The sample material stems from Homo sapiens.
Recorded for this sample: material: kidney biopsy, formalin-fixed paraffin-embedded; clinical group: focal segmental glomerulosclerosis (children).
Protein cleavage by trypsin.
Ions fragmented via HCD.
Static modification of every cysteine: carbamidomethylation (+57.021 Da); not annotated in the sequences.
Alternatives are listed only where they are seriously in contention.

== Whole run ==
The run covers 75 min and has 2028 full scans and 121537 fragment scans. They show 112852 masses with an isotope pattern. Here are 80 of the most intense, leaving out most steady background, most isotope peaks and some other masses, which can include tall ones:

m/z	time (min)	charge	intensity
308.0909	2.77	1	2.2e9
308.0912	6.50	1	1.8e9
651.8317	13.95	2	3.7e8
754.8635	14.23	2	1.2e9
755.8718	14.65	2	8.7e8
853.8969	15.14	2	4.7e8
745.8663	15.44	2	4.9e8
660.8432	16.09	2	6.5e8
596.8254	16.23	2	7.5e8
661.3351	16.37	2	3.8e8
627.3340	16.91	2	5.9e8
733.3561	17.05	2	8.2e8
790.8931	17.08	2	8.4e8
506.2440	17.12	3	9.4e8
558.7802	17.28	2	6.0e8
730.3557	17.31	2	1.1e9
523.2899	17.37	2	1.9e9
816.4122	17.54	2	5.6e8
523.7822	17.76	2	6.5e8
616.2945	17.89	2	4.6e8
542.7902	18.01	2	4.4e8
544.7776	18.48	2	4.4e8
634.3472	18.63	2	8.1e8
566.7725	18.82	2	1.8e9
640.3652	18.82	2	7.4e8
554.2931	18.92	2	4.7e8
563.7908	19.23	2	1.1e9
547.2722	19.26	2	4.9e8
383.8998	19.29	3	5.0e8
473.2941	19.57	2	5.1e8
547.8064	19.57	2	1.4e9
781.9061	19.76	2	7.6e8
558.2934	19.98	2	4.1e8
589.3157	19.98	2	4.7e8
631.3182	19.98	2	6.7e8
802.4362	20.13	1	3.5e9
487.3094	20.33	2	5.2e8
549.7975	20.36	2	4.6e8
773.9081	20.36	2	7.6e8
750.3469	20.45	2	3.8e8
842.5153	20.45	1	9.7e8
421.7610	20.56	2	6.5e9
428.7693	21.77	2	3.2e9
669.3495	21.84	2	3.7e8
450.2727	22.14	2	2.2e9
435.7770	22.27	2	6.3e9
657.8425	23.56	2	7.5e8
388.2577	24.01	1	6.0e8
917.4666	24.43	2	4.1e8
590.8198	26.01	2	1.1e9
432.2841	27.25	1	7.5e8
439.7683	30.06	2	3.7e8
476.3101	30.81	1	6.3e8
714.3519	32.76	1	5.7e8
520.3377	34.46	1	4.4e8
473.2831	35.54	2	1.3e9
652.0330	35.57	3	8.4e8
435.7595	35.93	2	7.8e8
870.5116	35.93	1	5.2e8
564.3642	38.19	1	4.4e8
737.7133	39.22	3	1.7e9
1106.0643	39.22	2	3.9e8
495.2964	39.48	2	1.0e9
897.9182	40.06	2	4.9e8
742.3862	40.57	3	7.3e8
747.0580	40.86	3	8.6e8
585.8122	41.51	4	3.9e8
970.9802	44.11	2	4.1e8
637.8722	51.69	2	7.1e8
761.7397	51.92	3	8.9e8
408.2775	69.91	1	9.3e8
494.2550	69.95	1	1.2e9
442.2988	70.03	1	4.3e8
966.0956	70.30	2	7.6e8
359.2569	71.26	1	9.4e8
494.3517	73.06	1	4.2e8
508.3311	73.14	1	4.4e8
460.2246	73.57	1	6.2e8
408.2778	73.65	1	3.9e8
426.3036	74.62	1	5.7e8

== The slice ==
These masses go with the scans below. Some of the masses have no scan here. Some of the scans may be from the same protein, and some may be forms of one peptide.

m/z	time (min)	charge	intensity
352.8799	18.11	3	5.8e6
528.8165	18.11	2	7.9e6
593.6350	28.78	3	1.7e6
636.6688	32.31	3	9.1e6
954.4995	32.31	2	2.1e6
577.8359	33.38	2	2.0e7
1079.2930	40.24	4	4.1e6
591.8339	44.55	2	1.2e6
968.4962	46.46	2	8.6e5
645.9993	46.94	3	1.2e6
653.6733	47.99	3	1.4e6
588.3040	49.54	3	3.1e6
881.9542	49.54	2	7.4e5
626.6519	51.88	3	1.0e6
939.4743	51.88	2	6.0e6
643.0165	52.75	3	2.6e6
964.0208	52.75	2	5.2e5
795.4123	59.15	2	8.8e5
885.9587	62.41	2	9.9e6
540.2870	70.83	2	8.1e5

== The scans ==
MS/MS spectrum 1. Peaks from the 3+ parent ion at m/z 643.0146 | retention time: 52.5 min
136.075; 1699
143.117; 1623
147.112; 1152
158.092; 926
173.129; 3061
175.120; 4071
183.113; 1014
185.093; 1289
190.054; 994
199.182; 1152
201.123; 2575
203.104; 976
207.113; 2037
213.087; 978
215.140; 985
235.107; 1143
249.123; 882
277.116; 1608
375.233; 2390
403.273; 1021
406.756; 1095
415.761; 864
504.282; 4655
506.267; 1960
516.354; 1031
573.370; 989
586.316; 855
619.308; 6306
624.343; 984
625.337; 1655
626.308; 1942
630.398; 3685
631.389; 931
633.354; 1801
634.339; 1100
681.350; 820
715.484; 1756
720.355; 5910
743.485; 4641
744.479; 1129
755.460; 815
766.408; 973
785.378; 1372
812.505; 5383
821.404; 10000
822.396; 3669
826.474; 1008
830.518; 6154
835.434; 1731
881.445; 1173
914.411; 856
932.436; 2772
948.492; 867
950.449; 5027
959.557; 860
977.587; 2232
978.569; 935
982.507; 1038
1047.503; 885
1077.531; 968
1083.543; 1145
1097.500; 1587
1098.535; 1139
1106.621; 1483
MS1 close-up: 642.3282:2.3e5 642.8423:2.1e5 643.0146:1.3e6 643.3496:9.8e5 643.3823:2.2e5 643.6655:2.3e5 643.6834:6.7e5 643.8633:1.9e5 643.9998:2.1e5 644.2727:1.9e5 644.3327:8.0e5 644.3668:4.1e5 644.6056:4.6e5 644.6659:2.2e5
Annotation: no assignments
Hits: no peptide assigned

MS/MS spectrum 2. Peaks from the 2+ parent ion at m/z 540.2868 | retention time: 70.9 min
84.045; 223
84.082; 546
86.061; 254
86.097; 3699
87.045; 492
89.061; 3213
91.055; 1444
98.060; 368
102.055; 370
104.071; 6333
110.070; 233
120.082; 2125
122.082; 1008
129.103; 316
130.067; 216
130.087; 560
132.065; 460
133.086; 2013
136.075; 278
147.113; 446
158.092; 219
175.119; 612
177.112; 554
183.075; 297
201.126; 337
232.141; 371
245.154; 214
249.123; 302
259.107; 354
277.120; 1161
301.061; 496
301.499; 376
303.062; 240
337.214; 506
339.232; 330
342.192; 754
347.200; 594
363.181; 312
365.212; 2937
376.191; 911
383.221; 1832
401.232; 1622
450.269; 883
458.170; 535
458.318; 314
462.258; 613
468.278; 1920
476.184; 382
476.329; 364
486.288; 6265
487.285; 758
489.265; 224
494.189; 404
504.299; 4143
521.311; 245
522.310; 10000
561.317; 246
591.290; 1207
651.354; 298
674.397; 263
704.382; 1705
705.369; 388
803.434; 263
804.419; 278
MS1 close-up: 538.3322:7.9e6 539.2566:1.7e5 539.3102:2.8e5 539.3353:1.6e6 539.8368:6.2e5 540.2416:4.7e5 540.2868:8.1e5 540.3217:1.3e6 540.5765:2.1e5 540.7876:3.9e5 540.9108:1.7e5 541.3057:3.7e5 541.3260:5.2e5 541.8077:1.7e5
Annotation: 175.12 is y1 +R, 232.14 is y2 +G, 363.18 is y3 +M, 462.26 is y4 +V, 591.29 is y5 +E, 704.38 is y6 +L, 803.43 is y7 +V, 277.12 is b2 +(fo)-TF, 376.19 is b3 +V, 489.27 is b4 +L, 158.09 is y1-17, 259.11 is b2-18, 102.06 is a1, 249.12 is a2, 84.05 is imm. E-18, 86.10 is imm. L/I, 120.08 is imm. F
Hits:
- (fo)-TFVLEVMGR: 0.70
Source protein: ATP-dependent 6-phosphofructokinase, liver type (PFKL, P17858) (or a close relative), if the peptide is right

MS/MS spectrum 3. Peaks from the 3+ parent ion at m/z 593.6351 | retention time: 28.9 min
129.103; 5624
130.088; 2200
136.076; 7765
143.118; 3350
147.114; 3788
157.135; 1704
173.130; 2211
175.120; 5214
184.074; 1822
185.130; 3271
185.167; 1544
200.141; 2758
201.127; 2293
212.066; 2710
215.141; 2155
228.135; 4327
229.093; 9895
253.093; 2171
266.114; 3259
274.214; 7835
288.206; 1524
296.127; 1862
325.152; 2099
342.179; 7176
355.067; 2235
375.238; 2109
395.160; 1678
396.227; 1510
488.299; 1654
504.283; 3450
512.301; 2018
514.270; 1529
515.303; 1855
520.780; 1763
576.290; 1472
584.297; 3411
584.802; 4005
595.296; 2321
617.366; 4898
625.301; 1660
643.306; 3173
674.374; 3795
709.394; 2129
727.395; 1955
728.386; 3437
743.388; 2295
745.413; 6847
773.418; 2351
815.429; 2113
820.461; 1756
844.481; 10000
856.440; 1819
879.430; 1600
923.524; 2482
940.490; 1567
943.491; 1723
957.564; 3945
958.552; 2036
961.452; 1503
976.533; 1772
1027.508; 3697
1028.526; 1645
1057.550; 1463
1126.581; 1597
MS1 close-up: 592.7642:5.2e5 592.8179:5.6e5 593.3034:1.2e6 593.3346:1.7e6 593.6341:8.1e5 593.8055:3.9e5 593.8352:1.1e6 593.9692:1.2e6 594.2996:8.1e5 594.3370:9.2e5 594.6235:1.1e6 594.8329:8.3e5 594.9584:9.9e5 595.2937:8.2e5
Annotation: 175.12 is y1 +R, 375.24 is y3 +VT, 512.30 is y4 +H, 940.49 is y8, 1027.51 is y9 +S, 514.27 is y9^2, 1126.58 is y10 +V, 201.13 is b2 +IS, 173.13 is a2, 136.08 is imm. Y
Hits:
- ISM(ox)AAYVSGELEHVTR: 0.90
Source protein: ATP-dependent 6-phosphofructokinase, liver type (PFKL, P17858)

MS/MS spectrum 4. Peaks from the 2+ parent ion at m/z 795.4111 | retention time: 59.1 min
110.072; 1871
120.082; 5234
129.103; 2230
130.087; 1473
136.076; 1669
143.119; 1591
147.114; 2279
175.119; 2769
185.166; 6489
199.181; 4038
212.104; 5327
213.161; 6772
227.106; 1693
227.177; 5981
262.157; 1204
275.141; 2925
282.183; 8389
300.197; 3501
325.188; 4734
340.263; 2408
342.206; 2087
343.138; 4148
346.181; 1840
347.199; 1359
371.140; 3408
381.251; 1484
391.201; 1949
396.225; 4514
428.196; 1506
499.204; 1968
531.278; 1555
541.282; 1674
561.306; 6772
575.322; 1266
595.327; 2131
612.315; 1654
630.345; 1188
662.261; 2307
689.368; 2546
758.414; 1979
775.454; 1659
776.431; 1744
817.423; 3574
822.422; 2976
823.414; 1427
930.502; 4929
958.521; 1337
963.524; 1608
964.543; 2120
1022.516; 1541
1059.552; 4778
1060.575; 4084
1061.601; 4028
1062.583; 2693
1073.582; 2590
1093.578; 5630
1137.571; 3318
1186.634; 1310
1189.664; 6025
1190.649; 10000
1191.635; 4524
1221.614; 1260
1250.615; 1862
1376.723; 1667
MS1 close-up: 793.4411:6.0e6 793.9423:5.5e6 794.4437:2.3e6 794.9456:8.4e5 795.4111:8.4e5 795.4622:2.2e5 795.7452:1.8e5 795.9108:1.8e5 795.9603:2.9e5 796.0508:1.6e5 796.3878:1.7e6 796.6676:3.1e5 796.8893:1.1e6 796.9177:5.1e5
Annotation: 147.11 is y1 +K, 1059.55 is y10, 275.14 is b2 +(fo)-VF, 346.18 is b3 +A, 129.10 is y1-18, 130.09 is y1-17, 300.20 is y3-17, 120.08 is imm. F
Hits:
- (fo)-VFANAPDSACVIGLK: 0.40
Source protein: ATP-dependent 6-phosphofructokinase, liver type (PFKL, P17858), if the peptide is right

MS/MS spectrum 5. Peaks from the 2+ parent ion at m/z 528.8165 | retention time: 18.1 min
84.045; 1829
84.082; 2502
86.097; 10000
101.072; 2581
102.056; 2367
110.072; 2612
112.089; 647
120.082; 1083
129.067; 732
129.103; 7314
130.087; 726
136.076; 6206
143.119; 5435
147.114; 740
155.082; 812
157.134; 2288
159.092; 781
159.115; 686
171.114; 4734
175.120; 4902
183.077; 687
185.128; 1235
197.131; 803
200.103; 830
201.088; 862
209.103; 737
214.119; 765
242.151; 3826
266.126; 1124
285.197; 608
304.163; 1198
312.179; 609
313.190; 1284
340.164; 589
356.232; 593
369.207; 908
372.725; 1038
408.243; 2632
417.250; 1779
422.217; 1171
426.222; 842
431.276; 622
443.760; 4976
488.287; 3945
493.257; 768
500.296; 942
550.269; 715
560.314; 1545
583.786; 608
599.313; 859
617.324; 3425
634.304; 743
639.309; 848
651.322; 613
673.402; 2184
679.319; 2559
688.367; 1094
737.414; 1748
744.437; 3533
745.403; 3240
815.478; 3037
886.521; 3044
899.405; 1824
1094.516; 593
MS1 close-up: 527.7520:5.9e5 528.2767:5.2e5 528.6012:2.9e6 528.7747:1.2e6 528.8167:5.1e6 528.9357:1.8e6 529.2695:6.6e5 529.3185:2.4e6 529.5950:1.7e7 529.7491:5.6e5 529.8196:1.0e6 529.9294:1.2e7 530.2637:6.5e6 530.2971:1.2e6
Annotation: 175.12 is y1 +R, 431.28 is y3 +NK(me), 560.31 is y4 +E, 673.40 is y5 +L, 744.44 is y6 +A, 372.73 is y6^2, 815.48 is y7 +A, 408.24 is y7^2, 886.52 is y8 +A, 443.76 is y8^2, 500.30 is y9^2 +L, 171.11 is b2 +GL, 242.15 is b3 +A, 313.19 is b4 +A, 143.12 is a2, 157.13 is internal LA-28, 185.13 is internal LA, 214.12 is internal AAA, 84.05 is imm. E-18, 86.10 is imm. L/I, 102.06 is imm. E, 112.09 is imm. R-17
Hits:
- GLAAALENK(me)R: 0.90
Source protein: Glutathione hydrolase 1 proenzyme (GGT1, P19440)

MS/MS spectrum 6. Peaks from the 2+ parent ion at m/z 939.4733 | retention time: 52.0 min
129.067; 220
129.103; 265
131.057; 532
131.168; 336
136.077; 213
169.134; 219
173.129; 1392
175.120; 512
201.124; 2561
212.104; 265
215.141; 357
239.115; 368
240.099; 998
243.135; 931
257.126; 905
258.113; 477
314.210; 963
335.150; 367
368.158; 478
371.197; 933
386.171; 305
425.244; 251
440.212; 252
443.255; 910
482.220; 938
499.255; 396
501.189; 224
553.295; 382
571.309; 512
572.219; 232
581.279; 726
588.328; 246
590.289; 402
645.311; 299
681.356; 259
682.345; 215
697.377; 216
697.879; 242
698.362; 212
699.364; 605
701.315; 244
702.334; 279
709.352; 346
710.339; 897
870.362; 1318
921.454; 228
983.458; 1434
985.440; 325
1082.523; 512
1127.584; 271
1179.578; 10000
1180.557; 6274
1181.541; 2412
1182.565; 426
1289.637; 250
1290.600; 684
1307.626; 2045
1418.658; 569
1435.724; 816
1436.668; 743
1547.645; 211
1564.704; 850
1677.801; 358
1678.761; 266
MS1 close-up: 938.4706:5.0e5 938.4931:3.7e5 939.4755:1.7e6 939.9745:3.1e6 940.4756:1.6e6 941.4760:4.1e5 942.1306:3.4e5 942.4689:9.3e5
Annotation: 175.12 is y1 +R, 335.15 is y2 +C, 482.22 is y3 +F, 581.28 is y4 +V, 710.34 is y5 +E, 870.36 is y6 +C, 983.46 is y7 +L, 1082.52 is y8 +V, 1179.58 is y9 +P, 590.29 is y9^2, 1307.63 is y10 +Q, 1564.70 is y12 +EQ, 1677.80 is y13 +I, 201.12 is b2 +TV, 314.21 is b3 +I, 443.26 is b4 +E, 571.31 is b5 +Q, 699.36 is b6 +Q, 1289.64 is y10-18, 1290.60 is y10-17, 645.31 is y10-18^2, 1418.66 is y11-17, 709.35 is y11-18^2, 425.24 is b4-18, 553.30 is b5-18, 681.36 is b6-18, 682.35 is b6-17, 173.13 is a2, 215.14 is internal IE-28, 243.14 is internal IE, 257.13 is internal QQ, 368.16 is internal EQQ-18, 371.20 is internal IEQ, 386.17 is internal EQQ, 499.26 is internal IEQQ, 698.36 is internal PVLCEV
Hits:
- TVIEQQPVLCEVFCR: 0.99
Source protein: Glutathione hydrolase 1 proenzyme (GGT1, P19440) (or a close relative)

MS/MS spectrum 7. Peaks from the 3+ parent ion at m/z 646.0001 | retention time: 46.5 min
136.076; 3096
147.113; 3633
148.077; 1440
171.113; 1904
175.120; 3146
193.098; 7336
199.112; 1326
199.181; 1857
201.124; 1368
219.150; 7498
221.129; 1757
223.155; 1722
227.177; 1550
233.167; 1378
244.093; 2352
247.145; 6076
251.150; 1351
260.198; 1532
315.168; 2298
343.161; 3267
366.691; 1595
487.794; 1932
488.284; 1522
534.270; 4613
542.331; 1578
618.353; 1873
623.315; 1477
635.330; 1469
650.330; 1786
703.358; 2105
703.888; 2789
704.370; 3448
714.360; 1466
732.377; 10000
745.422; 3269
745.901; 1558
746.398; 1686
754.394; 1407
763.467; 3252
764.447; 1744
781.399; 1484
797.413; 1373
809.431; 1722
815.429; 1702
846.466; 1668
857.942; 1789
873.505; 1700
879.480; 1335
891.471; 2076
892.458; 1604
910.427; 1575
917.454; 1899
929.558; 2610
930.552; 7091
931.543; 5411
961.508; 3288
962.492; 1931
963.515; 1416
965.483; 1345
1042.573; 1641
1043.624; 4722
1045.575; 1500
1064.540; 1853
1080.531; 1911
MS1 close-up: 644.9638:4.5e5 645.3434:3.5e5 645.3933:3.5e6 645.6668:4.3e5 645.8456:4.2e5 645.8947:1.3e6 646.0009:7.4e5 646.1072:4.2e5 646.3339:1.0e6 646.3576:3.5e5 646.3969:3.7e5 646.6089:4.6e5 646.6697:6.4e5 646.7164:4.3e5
Annotation: 175.12 is y1 +R, 534.27 is y4 +PFD, 732.38 is y6 +PT, 366.69 is y6^2, 917.45 is y9 +GGA, 797.41 is y15^2, 244.09 is b2 +(fo)-TN, 343.16 is b3 +V, 650.33 is b6 +LGH, 891.47 is b8 +LQ, 714.36 is y6-18, 703.36 is y13-18^2, 746.40 is b7-17, 315.17 is a3
Hits:
- (fo)-TNVLGHLQQGGAPTPFDR: 0.35
Source protein: ATP-dependent 6-phosphofructokinase, liver type (PFKL, P17858), if the peptide is right

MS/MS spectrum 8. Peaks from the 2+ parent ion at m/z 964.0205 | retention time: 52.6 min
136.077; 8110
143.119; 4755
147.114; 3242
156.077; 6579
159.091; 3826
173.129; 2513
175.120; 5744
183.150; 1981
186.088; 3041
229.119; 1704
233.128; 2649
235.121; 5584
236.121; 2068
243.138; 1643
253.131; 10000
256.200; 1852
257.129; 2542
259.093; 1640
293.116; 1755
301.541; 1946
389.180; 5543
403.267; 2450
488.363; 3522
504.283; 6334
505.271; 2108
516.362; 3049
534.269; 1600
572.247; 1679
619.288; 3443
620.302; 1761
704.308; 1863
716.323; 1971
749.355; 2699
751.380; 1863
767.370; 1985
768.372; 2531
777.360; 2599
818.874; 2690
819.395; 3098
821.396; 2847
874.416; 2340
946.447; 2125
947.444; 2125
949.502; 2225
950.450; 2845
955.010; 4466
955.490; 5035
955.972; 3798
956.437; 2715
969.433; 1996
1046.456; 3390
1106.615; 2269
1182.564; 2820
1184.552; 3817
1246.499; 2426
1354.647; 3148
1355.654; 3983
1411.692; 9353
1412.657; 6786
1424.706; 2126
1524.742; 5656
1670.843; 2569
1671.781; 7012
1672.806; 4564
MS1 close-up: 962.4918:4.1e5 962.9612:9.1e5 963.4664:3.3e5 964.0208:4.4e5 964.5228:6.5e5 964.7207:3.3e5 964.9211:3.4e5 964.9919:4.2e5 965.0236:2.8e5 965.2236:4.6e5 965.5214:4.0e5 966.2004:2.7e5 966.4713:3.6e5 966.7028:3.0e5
Annotation: no assignments
Hits: unassigned

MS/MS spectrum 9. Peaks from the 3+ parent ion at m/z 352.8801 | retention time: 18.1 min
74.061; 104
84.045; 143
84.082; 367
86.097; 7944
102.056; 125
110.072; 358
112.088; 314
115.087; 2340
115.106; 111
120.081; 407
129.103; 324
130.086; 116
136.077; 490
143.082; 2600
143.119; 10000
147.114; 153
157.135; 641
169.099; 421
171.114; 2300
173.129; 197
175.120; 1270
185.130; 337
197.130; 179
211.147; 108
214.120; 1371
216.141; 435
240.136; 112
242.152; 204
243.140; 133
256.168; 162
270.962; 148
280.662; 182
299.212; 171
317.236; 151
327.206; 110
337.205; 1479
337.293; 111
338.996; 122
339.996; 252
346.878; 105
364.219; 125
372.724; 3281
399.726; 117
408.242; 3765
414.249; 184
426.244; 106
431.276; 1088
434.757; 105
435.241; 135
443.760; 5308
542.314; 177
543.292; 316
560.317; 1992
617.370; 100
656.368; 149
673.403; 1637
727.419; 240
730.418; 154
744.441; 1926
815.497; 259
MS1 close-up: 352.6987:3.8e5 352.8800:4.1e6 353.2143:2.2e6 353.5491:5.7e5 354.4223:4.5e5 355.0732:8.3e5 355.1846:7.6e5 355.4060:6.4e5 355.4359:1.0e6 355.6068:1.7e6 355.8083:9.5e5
Same neutral mass as scan 5, in a different charge state and at about the same time. The peaks in common include that scan's y1, y3, y4, y5, y6, y6^2, y7^2 and y8^2.
Annotation: 175.12 is y1 +R, 431.28 is y3 +NK(me), 216.14 is y3^2, 560.32 is y4 +E, 280.66 is y4^2, 673.40 is y5 +L, 337.21 is y5^2, 744.44 is y6 +A, 372.72 is y6^2, 408.24 is y7^2 +A, 443.76 is y8^2 +A, 171.11 is b2 +GL, 242.15 is b3 +A, 414.25 is y3-17, 543.29 is y4-17, 727.42 is y6-17, 399.73 is y7-17^2, 434.76 is y8-18^2, 143.12 is a2, 346.88 is p-18^3, 115.09 is internal AA-28, 143.08 is internal AA, 157.14 is internal LA-28, 185.13 is internal LA, 214.12 is internal AAA, 256.17 is internal LAA, 327.21 is internal LAAA, 84.05 is imm. E-18, 86.10 is imm. L/I, 102.06 is imm. E, 112.09 is imm. R-17
Hits:
- GLAAALENK(me)R: 0.90
Source protein: Glutathione hydrolase 1 proenzyme (GGT1, P19440)

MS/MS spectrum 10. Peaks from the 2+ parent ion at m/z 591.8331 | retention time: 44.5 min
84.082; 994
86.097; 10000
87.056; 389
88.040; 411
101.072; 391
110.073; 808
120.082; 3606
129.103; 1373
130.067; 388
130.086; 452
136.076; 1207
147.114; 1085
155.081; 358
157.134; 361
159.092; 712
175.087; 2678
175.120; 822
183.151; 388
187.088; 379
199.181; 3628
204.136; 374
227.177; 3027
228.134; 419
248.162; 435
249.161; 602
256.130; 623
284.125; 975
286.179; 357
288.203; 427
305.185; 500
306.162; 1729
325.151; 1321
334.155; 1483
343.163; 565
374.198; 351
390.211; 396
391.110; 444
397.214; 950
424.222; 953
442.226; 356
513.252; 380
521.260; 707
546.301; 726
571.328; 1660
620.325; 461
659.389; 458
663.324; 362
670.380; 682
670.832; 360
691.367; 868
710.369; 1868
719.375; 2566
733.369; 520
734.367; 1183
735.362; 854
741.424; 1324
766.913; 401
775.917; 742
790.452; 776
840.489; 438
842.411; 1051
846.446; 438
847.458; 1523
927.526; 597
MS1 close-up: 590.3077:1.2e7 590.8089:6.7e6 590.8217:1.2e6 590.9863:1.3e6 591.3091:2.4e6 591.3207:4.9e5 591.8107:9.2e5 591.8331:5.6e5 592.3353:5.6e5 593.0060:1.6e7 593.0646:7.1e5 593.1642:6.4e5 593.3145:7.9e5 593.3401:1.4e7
Annotation: 175.12 is y1 +R, 288.20 is y2 +I, 571.33 is y5 +PGE, 670.38 is y6 +V, 741.42 is y7 +A, 840.49 is y8 +V, 927.53 is y9 +S, 256.13 is b3 +(fo)-GGL, 343.16 is b4 +S, 442.23 is b5 +V, 325.15 is b4-18, 424.22 is b5-18, 691.37 is b8-18, 228.13 is a3, 284.13 is internal PGE, 86.10 is imm. L/I
Hits:
- (fo)-GGLSVAVPGEIR: 0.80
Source protein: Glutathione hydrolase 1 proenzyme (GGT1, P19440) (or a close relative), if the peptide is right

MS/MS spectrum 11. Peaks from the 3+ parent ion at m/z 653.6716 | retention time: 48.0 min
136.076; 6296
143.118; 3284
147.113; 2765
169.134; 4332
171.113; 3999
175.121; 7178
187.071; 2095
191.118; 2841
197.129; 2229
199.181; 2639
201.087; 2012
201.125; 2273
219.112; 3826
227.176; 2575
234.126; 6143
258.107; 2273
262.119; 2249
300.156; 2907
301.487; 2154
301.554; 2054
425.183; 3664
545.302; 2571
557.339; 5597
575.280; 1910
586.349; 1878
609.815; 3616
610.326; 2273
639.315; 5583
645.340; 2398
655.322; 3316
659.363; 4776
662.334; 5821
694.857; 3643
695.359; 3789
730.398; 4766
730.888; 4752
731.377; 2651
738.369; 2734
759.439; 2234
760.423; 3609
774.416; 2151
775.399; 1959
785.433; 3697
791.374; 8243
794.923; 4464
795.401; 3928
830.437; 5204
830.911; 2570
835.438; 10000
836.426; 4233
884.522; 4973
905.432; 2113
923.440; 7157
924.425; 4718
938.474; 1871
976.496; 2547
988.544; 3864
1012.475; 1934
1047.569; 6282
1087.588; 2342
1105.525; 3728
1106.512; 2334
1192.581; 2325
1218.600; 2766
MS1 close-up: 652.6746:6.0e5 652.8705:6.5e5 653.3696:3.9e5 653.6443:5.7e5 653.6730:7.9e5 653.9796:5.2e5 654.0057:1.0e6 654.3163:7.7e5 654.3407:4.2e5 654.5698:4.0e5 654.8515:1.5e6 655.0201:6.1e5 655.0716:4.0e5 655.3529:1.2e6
Annotation: 175.12 is y1 +R, 575.28 is y5, 774.42 is y7 +GK(me), 976.50 is y9 +AM, 1105.53 is y10 +E, 1218.60 is y11 +I, 609.82 is y11^2, 694.86 is y13^2 +AV, 830.44 is y16^2 +AEA, 923.44 is y18^2 +GE, 171.11 is b2 +IG, 300.16 is b3 +E, 143.12 is a2, 258.11 is internal GEA, 695.36 is y13^2 iso1
Hits:
- IGEAEAAVIEAMGK(me)AEAER: 0.85
Source protein: Flotillin-2 (FLOT2, Q14254)

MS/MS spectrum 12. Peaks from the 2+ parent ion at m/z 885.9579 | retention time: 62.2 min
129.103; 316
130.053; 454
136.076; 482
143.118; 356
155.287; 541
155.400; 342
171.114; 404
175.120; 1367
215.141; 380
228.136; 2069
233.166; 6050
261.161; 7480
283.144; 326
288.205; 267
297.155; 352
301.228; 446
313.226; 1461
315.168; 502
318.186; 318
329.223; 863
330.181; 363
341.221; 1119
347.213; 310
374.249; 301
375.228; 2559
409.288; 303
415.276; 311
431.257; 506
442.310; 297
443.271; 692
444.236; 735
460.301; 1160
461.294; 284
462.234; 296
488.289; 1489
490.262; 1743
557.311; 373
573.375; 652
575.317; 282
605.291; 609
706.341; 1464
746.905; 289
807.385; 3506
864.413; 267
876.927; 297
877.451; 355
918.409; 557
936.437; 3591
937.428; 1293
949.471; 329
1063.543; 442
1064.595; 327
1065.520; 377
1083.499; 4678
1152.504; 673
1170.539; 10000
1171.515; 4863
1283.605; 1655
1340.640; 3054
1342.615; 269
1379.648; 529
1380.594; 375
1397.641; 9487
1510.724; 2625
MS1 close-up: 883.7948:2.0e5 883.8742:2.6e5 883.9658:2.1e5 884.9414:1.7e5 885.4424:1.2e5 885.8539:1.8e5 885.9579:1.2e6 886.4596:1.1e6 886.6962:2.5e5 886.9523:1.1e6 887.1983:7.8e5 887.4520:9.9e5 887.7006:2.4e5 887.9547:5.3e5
Annotation: 175.12 is y1 +R, 288.21 is y2 +L, 490.26 is y4 +DS, 605.29 is y5 +D, 706.34 is y6 +T, 807.39 is y7 +T, 936.44 is y8 +E, 1083.50 is y9 +F, 1170.54 is y10 +S, 1283.61 is y11 +L, 1340.64 is y12 +G, 1397.64 is y13 +G, 1510.72 is y14 +I, 261.16 is b2 +LF, 374.25 is b3 +I, 488.29 is b5 +GG, 918.41 is y8-18, 1152.50 is y10-18, 1379.65 is y13-18, 233.17 is a2, 877.45 is p-17^2, 143.12 is internal IG-28, 171.11 is internal IG, 228.14 is internal IGG, 315.17 is internal GGLS, 341.22 is internal IGGL
Hits:
- LFIGGLSFETTDDSLR: 0.99
Source protein: Heterogeneous nuclear ribonucleoprotein A3 (HNRNPA3, P51991)

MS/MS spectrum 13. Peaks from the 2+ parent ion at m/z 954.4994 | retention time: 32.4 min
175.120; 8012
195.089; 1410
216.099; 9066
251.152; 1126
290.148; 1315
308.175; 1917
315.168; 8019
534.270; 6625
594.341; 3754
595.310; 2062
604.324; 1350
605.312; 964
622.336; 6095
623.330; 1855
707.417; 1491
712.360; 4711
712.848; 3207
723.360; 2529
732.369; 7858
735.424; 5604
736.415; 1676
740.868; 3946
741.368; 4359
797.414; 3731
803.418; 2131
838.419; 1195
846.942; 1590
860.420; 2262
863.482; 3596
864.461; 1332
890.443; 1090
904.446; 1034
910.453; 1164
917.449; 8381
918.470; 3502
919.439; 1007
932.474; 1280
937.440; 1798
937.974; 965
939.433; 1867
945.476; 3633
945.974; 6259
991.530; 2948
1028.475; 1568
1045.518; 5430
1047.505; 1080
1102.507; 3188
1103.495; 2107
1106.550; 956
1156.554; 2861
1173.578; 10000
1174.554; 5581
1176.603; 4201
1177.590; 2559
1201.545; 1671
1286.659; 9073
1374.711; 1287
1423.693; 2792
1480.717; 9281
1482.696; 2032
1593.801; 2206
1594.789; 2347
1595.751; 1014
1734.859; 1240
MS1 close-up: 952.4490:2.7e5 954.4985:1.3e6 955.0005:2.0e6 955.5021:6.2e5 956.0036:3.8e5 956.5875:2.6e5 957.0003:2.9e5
Annotation: 175.12 is y1 +R, 290.15 is y2 +D, 534.27 is y4 +PF, 732.37 is y6 +PT, 803.42 is y7 +A, 860.42 is y8 +G, 917.45 is y9 +G, 1045.52 is y10 +Q, 1173.58 is y11 +Q, 1286.66 is y12 +L, 1423.69 is y13 +H, 712.36 is y13^2, 1480.72 is y14 +G, 740.87 is y14^2, 1593.80 is y15 +L, 797.41 is y15^2, 846.94 is y16^2 +V, 216.10 is b2 +TN, 315.17 is b3 +V, 622.34 is b6 +LGH, 735.42 is b7 +L, 863.48 is b8 +Q, 991.53 is b9 +Q, 1176.60 is b12 +GGA, 1374.71 is b14 +PT, 1028.48 is y10-17, 1156.55 is y11-17, 838.42 is y16-17^2, 604.32 is b6-18, 605.31 is b6-17, 594.34 is a6, 945.48 is p-18^2, 945.97 is p-17^2, 195.09 is internal GH, 251.15 is internal HL, 308.18 is internal LGH, 741.37 is y14^2 iso1
Hits:
- TNVLGHLQQGGAPTPFDR: 0.99
Source protein: ATP-dependent 6-phosphofructokinase, liver type (PFKL, P17858)

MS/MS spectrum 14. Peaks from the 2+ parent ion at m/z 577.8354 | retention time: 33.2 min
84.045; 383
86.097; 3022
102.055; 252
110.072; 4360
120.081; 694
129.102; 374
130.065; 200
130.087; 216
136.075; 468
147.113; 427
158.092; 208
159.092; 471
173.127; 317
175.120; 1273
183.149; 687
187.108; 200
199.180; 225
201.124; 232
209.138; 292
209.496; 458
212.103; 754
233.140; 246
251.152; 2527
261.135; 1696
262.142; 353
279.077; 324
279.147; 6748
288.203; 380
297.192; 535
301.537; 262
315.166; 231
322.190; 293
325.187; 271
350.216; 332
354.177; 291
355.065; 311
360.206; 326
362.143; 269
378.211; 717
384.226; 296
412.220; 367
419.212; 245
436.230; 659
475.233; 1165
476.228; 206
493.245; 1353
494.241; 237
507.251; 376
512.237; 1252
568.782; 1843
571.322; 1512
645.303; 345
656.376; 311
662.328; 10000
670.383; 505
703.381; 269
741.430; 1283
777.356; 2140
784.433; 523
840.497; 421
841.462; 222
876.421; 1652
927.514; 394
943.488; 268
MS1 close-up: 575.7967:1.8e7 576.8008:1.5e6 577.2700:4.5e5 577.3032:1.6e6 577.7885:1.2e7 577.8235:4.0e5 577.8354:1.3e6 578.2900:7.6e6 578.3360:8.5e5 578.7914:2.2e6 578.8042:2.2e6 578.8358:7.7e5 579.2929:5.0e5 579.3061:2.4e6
Annotation: 175.12 is y1 +R, 288.20 is y2 +I, 571.32 is y5 +PGE, 670.38 is y6 +V, 741.43 is y7 +A, 840.50 is y8 +V, 927.51 is y9 +S, 315.17 is b4, 158.09 is y1-17, 84.05 is imm. E-18, 86.10 is imm. L/I, 102.06 is imm. E
Hits:
- GGLSVAVPGEIR: 0.99
Source protein: Glutathione hydrolase 1 proenzyme (GGT1, P19440) (or a close relative)

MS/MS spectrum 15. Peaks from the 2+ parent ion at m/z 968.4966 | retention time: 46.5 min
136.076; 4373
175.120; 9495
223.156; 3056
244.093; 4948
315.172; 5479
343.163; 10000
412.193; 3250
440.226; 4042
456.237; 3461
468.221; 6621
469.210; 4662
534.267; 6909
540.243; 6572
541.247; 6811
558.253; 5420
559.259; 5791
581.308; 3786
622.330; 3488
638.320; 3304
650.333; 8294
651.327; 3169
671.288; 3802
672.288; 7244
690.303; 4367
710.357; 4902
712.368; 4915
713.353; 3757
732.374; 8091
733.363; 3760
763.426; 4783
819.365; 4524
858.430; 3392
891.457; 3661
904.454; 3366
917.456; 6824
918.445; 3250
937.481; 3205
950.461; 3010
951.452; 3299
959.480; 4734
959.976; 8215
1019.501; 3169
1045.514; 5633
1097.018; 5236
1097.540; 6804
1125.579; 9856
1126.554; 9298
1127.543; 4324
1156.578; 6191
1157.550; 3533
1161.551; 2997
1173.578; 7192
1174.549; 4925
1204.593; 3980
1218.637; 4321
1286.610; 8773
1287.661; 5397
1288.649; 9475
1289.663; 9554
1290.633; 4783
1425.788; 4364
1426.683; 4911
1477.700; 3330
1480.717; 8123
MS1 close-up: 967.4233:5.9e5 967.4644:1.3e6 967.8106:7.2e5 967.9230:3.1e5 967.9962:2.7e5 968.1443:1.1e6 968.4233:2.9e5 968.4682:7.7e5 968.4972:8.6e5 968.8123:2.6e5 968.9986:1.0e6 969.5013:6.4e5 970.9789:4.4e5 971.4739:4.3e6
Against scan 13, this peptide measures about 27.99 Da heavier. Recurring here: scan 13's y1, y4, y6, y9, y10, y11, y13^2 and y14. Shifted by that mass: that scan's b2 to 244.09, b3 to 343.16, b6 to 650.33, b8 to 891.46, b12 to 1204.59.
Annotation: 175.12 is y1 +R, 534.27 is y4 +PFD, 732.37 is y6 +PT, 917.46 is y9 +GGA, 1045.51 is y10 +Q, 1173.58 is y11 +Q, 712.37 is y13^2 +HL, 1480.72 is y14 +G, 244.09 is b2 +(fo)-TN, 343.16 is b3 +V, 456.24 is b4 +L, 650.33 is b6 +GH, 891.46 is b8 +LQ, 1204.59 is b12, 651.33 is b13^2 +P, 315.17 is a3, 622.33 is a6, 959.48 is p-18^2, 959.98 is p-17^2
Hits:
- (fo)-TNVLGHLQQGGAPTPFDR: 0.65
- T(fo)NVLGHLQQGGAPTPFDR: 0.15
Source protein: ATP-dependent 6-phosphofructokinase, liver type (PFKL, P17858), if the peptide is right

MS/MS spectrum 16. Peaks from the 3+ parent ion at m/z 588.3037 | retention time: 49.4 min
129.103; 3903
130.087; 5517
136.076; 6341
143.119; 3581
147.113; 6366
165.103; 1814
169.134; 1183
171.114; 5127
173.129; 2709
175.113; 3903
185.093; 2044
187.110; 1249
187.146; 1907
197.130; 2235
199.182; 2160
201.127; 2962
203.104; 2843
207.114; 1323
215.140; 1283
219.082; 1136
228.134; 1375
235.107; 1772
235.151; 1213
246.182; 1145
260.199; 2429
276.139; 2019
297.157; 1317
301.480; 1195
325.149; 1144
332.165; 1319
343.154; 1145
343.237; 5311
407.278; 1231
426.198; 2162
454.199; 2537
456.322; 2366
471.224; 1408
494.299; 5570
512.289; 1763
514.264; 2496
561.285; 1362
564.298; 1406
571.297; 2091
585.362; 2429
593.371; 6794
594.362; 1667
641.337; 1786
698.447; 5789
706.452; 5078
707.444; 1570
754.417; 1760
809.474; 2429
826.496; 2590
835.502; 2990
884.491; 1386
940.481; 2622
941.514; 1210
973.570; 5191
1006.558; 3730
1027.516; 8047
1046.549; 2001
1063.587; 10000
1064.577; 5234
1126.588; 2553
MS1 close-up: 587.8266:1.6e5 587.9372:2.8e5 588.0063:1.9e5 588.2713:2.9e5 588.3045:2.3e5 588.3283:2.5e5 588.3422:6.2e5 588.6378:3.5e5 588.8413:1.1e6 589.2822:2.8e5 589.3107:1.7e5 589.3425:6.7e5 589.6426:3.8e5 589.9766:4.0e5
Against scan 3, this peptide measures about 15.99 Da lighter. Shared peaks include that scan's b2, y4, y8, y9, y9^2 and y10.
Annotation: 512.29 is y4, 641.34 is y5 +E, 754.42 is y6 +L, 940.48 is y8 +GE, 1027.52 is y9 +S, 514.26 is y9^2, 1126.59 is y10 +V, 201.13 is b2 +IS, 332.17 is b3 +M, 173.13 is a2, 136.08 is imm. Y
Hits:
- ISMAAYVSGELEHVTR: 0.99
Source protein: ATP-dependent 6-phosphofructokinase, liver type (PFKL, P17858)
Probably co-isolated: LGGNEIVSFLK (2+, m/z 588.84): 147.11 is y1, 171.11 is b2, 228.13 is b3, 260.20 is y2, 471.22 is b5, 494.30 is y4, 706.45 is y6, 1006.56 is y9

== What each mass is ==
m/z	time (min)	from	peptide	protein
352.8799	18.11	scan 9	GLAAALENK(me)R	GGT1
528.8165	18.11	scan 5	GLAAALENK(me)R	GGT1
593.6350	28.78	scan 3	ISM(ox)AAYVSGELEHVTR	PFKL
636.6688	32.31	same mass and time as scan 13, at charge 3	TNVLGHLQQGGAPTPFDR	PFKL
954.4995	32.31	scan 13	TNVLGHLQQGGAPTPFDR	PFKL
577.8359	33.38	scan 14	GGLSVAVPGEIR	GGT1 (or a close relative)
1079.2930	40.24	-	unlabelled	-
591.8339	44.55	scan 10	(fo)-GGLSVAVPGEIR (uncertain)	GGT1 (or a close relative), if the peptide is right
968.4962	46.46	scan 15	(fo)-TNVLGHLQQGGAPTPFDR (uncertain)	PFKL, if the peptide is right
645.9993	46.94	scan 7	(fo)-TNVLGHLQQGGAPTPFDR (only a guess)	PFKL, if the peptide is right
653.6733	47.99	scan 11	IGEAEAAVIEAMGK(me)AEAER	FLOT2
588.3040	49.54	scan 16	ISMAAYVSGELEHVTR	PFKL
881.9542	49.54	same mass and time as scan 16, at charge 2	ISMAAYVSGELEHVTR	PFKL
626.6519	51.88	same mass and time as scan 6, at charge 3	TVIEQQPVLCEVFCR	GGT1 (or a close relative)
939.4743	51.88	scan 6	TVIEQQPVLCEVFCR	GGT1 (or a close relative)
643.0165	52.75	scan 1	unlabelled	-
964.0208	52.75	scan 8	unlabelled	-
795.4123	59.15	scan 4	(fo)-VFANAPDSACVIGLK (only a guess)	PFKL, if the peptide is right
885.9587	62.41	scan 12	LFIGGLSFETTDDSLR	HNRNPA3
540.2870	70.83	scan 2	(fo)-TFVLEVMGR (uncertain)	PFKL (or a close relative), if the peptide is right

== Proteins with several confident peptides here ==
- Scans 3, 13 and 16: 2 peptides of ATP-dependent 6-phosphofructokinase, liver type (PFKL, P17858). These scans cover residues 655-672 and 756-771 of its 780 residues. Scans 2, 4, 7 and 15 may belong here too.
- Scans 5, 6, 9 and 14: 3 peptides of Glutathione hydrolase 1 proenzyme (GGT1, P19440). These scans cover residues 128-139 and 173-197 of its 569 residues. 2 of the peptides could also come from a close relative. Scan 10 may belong here too.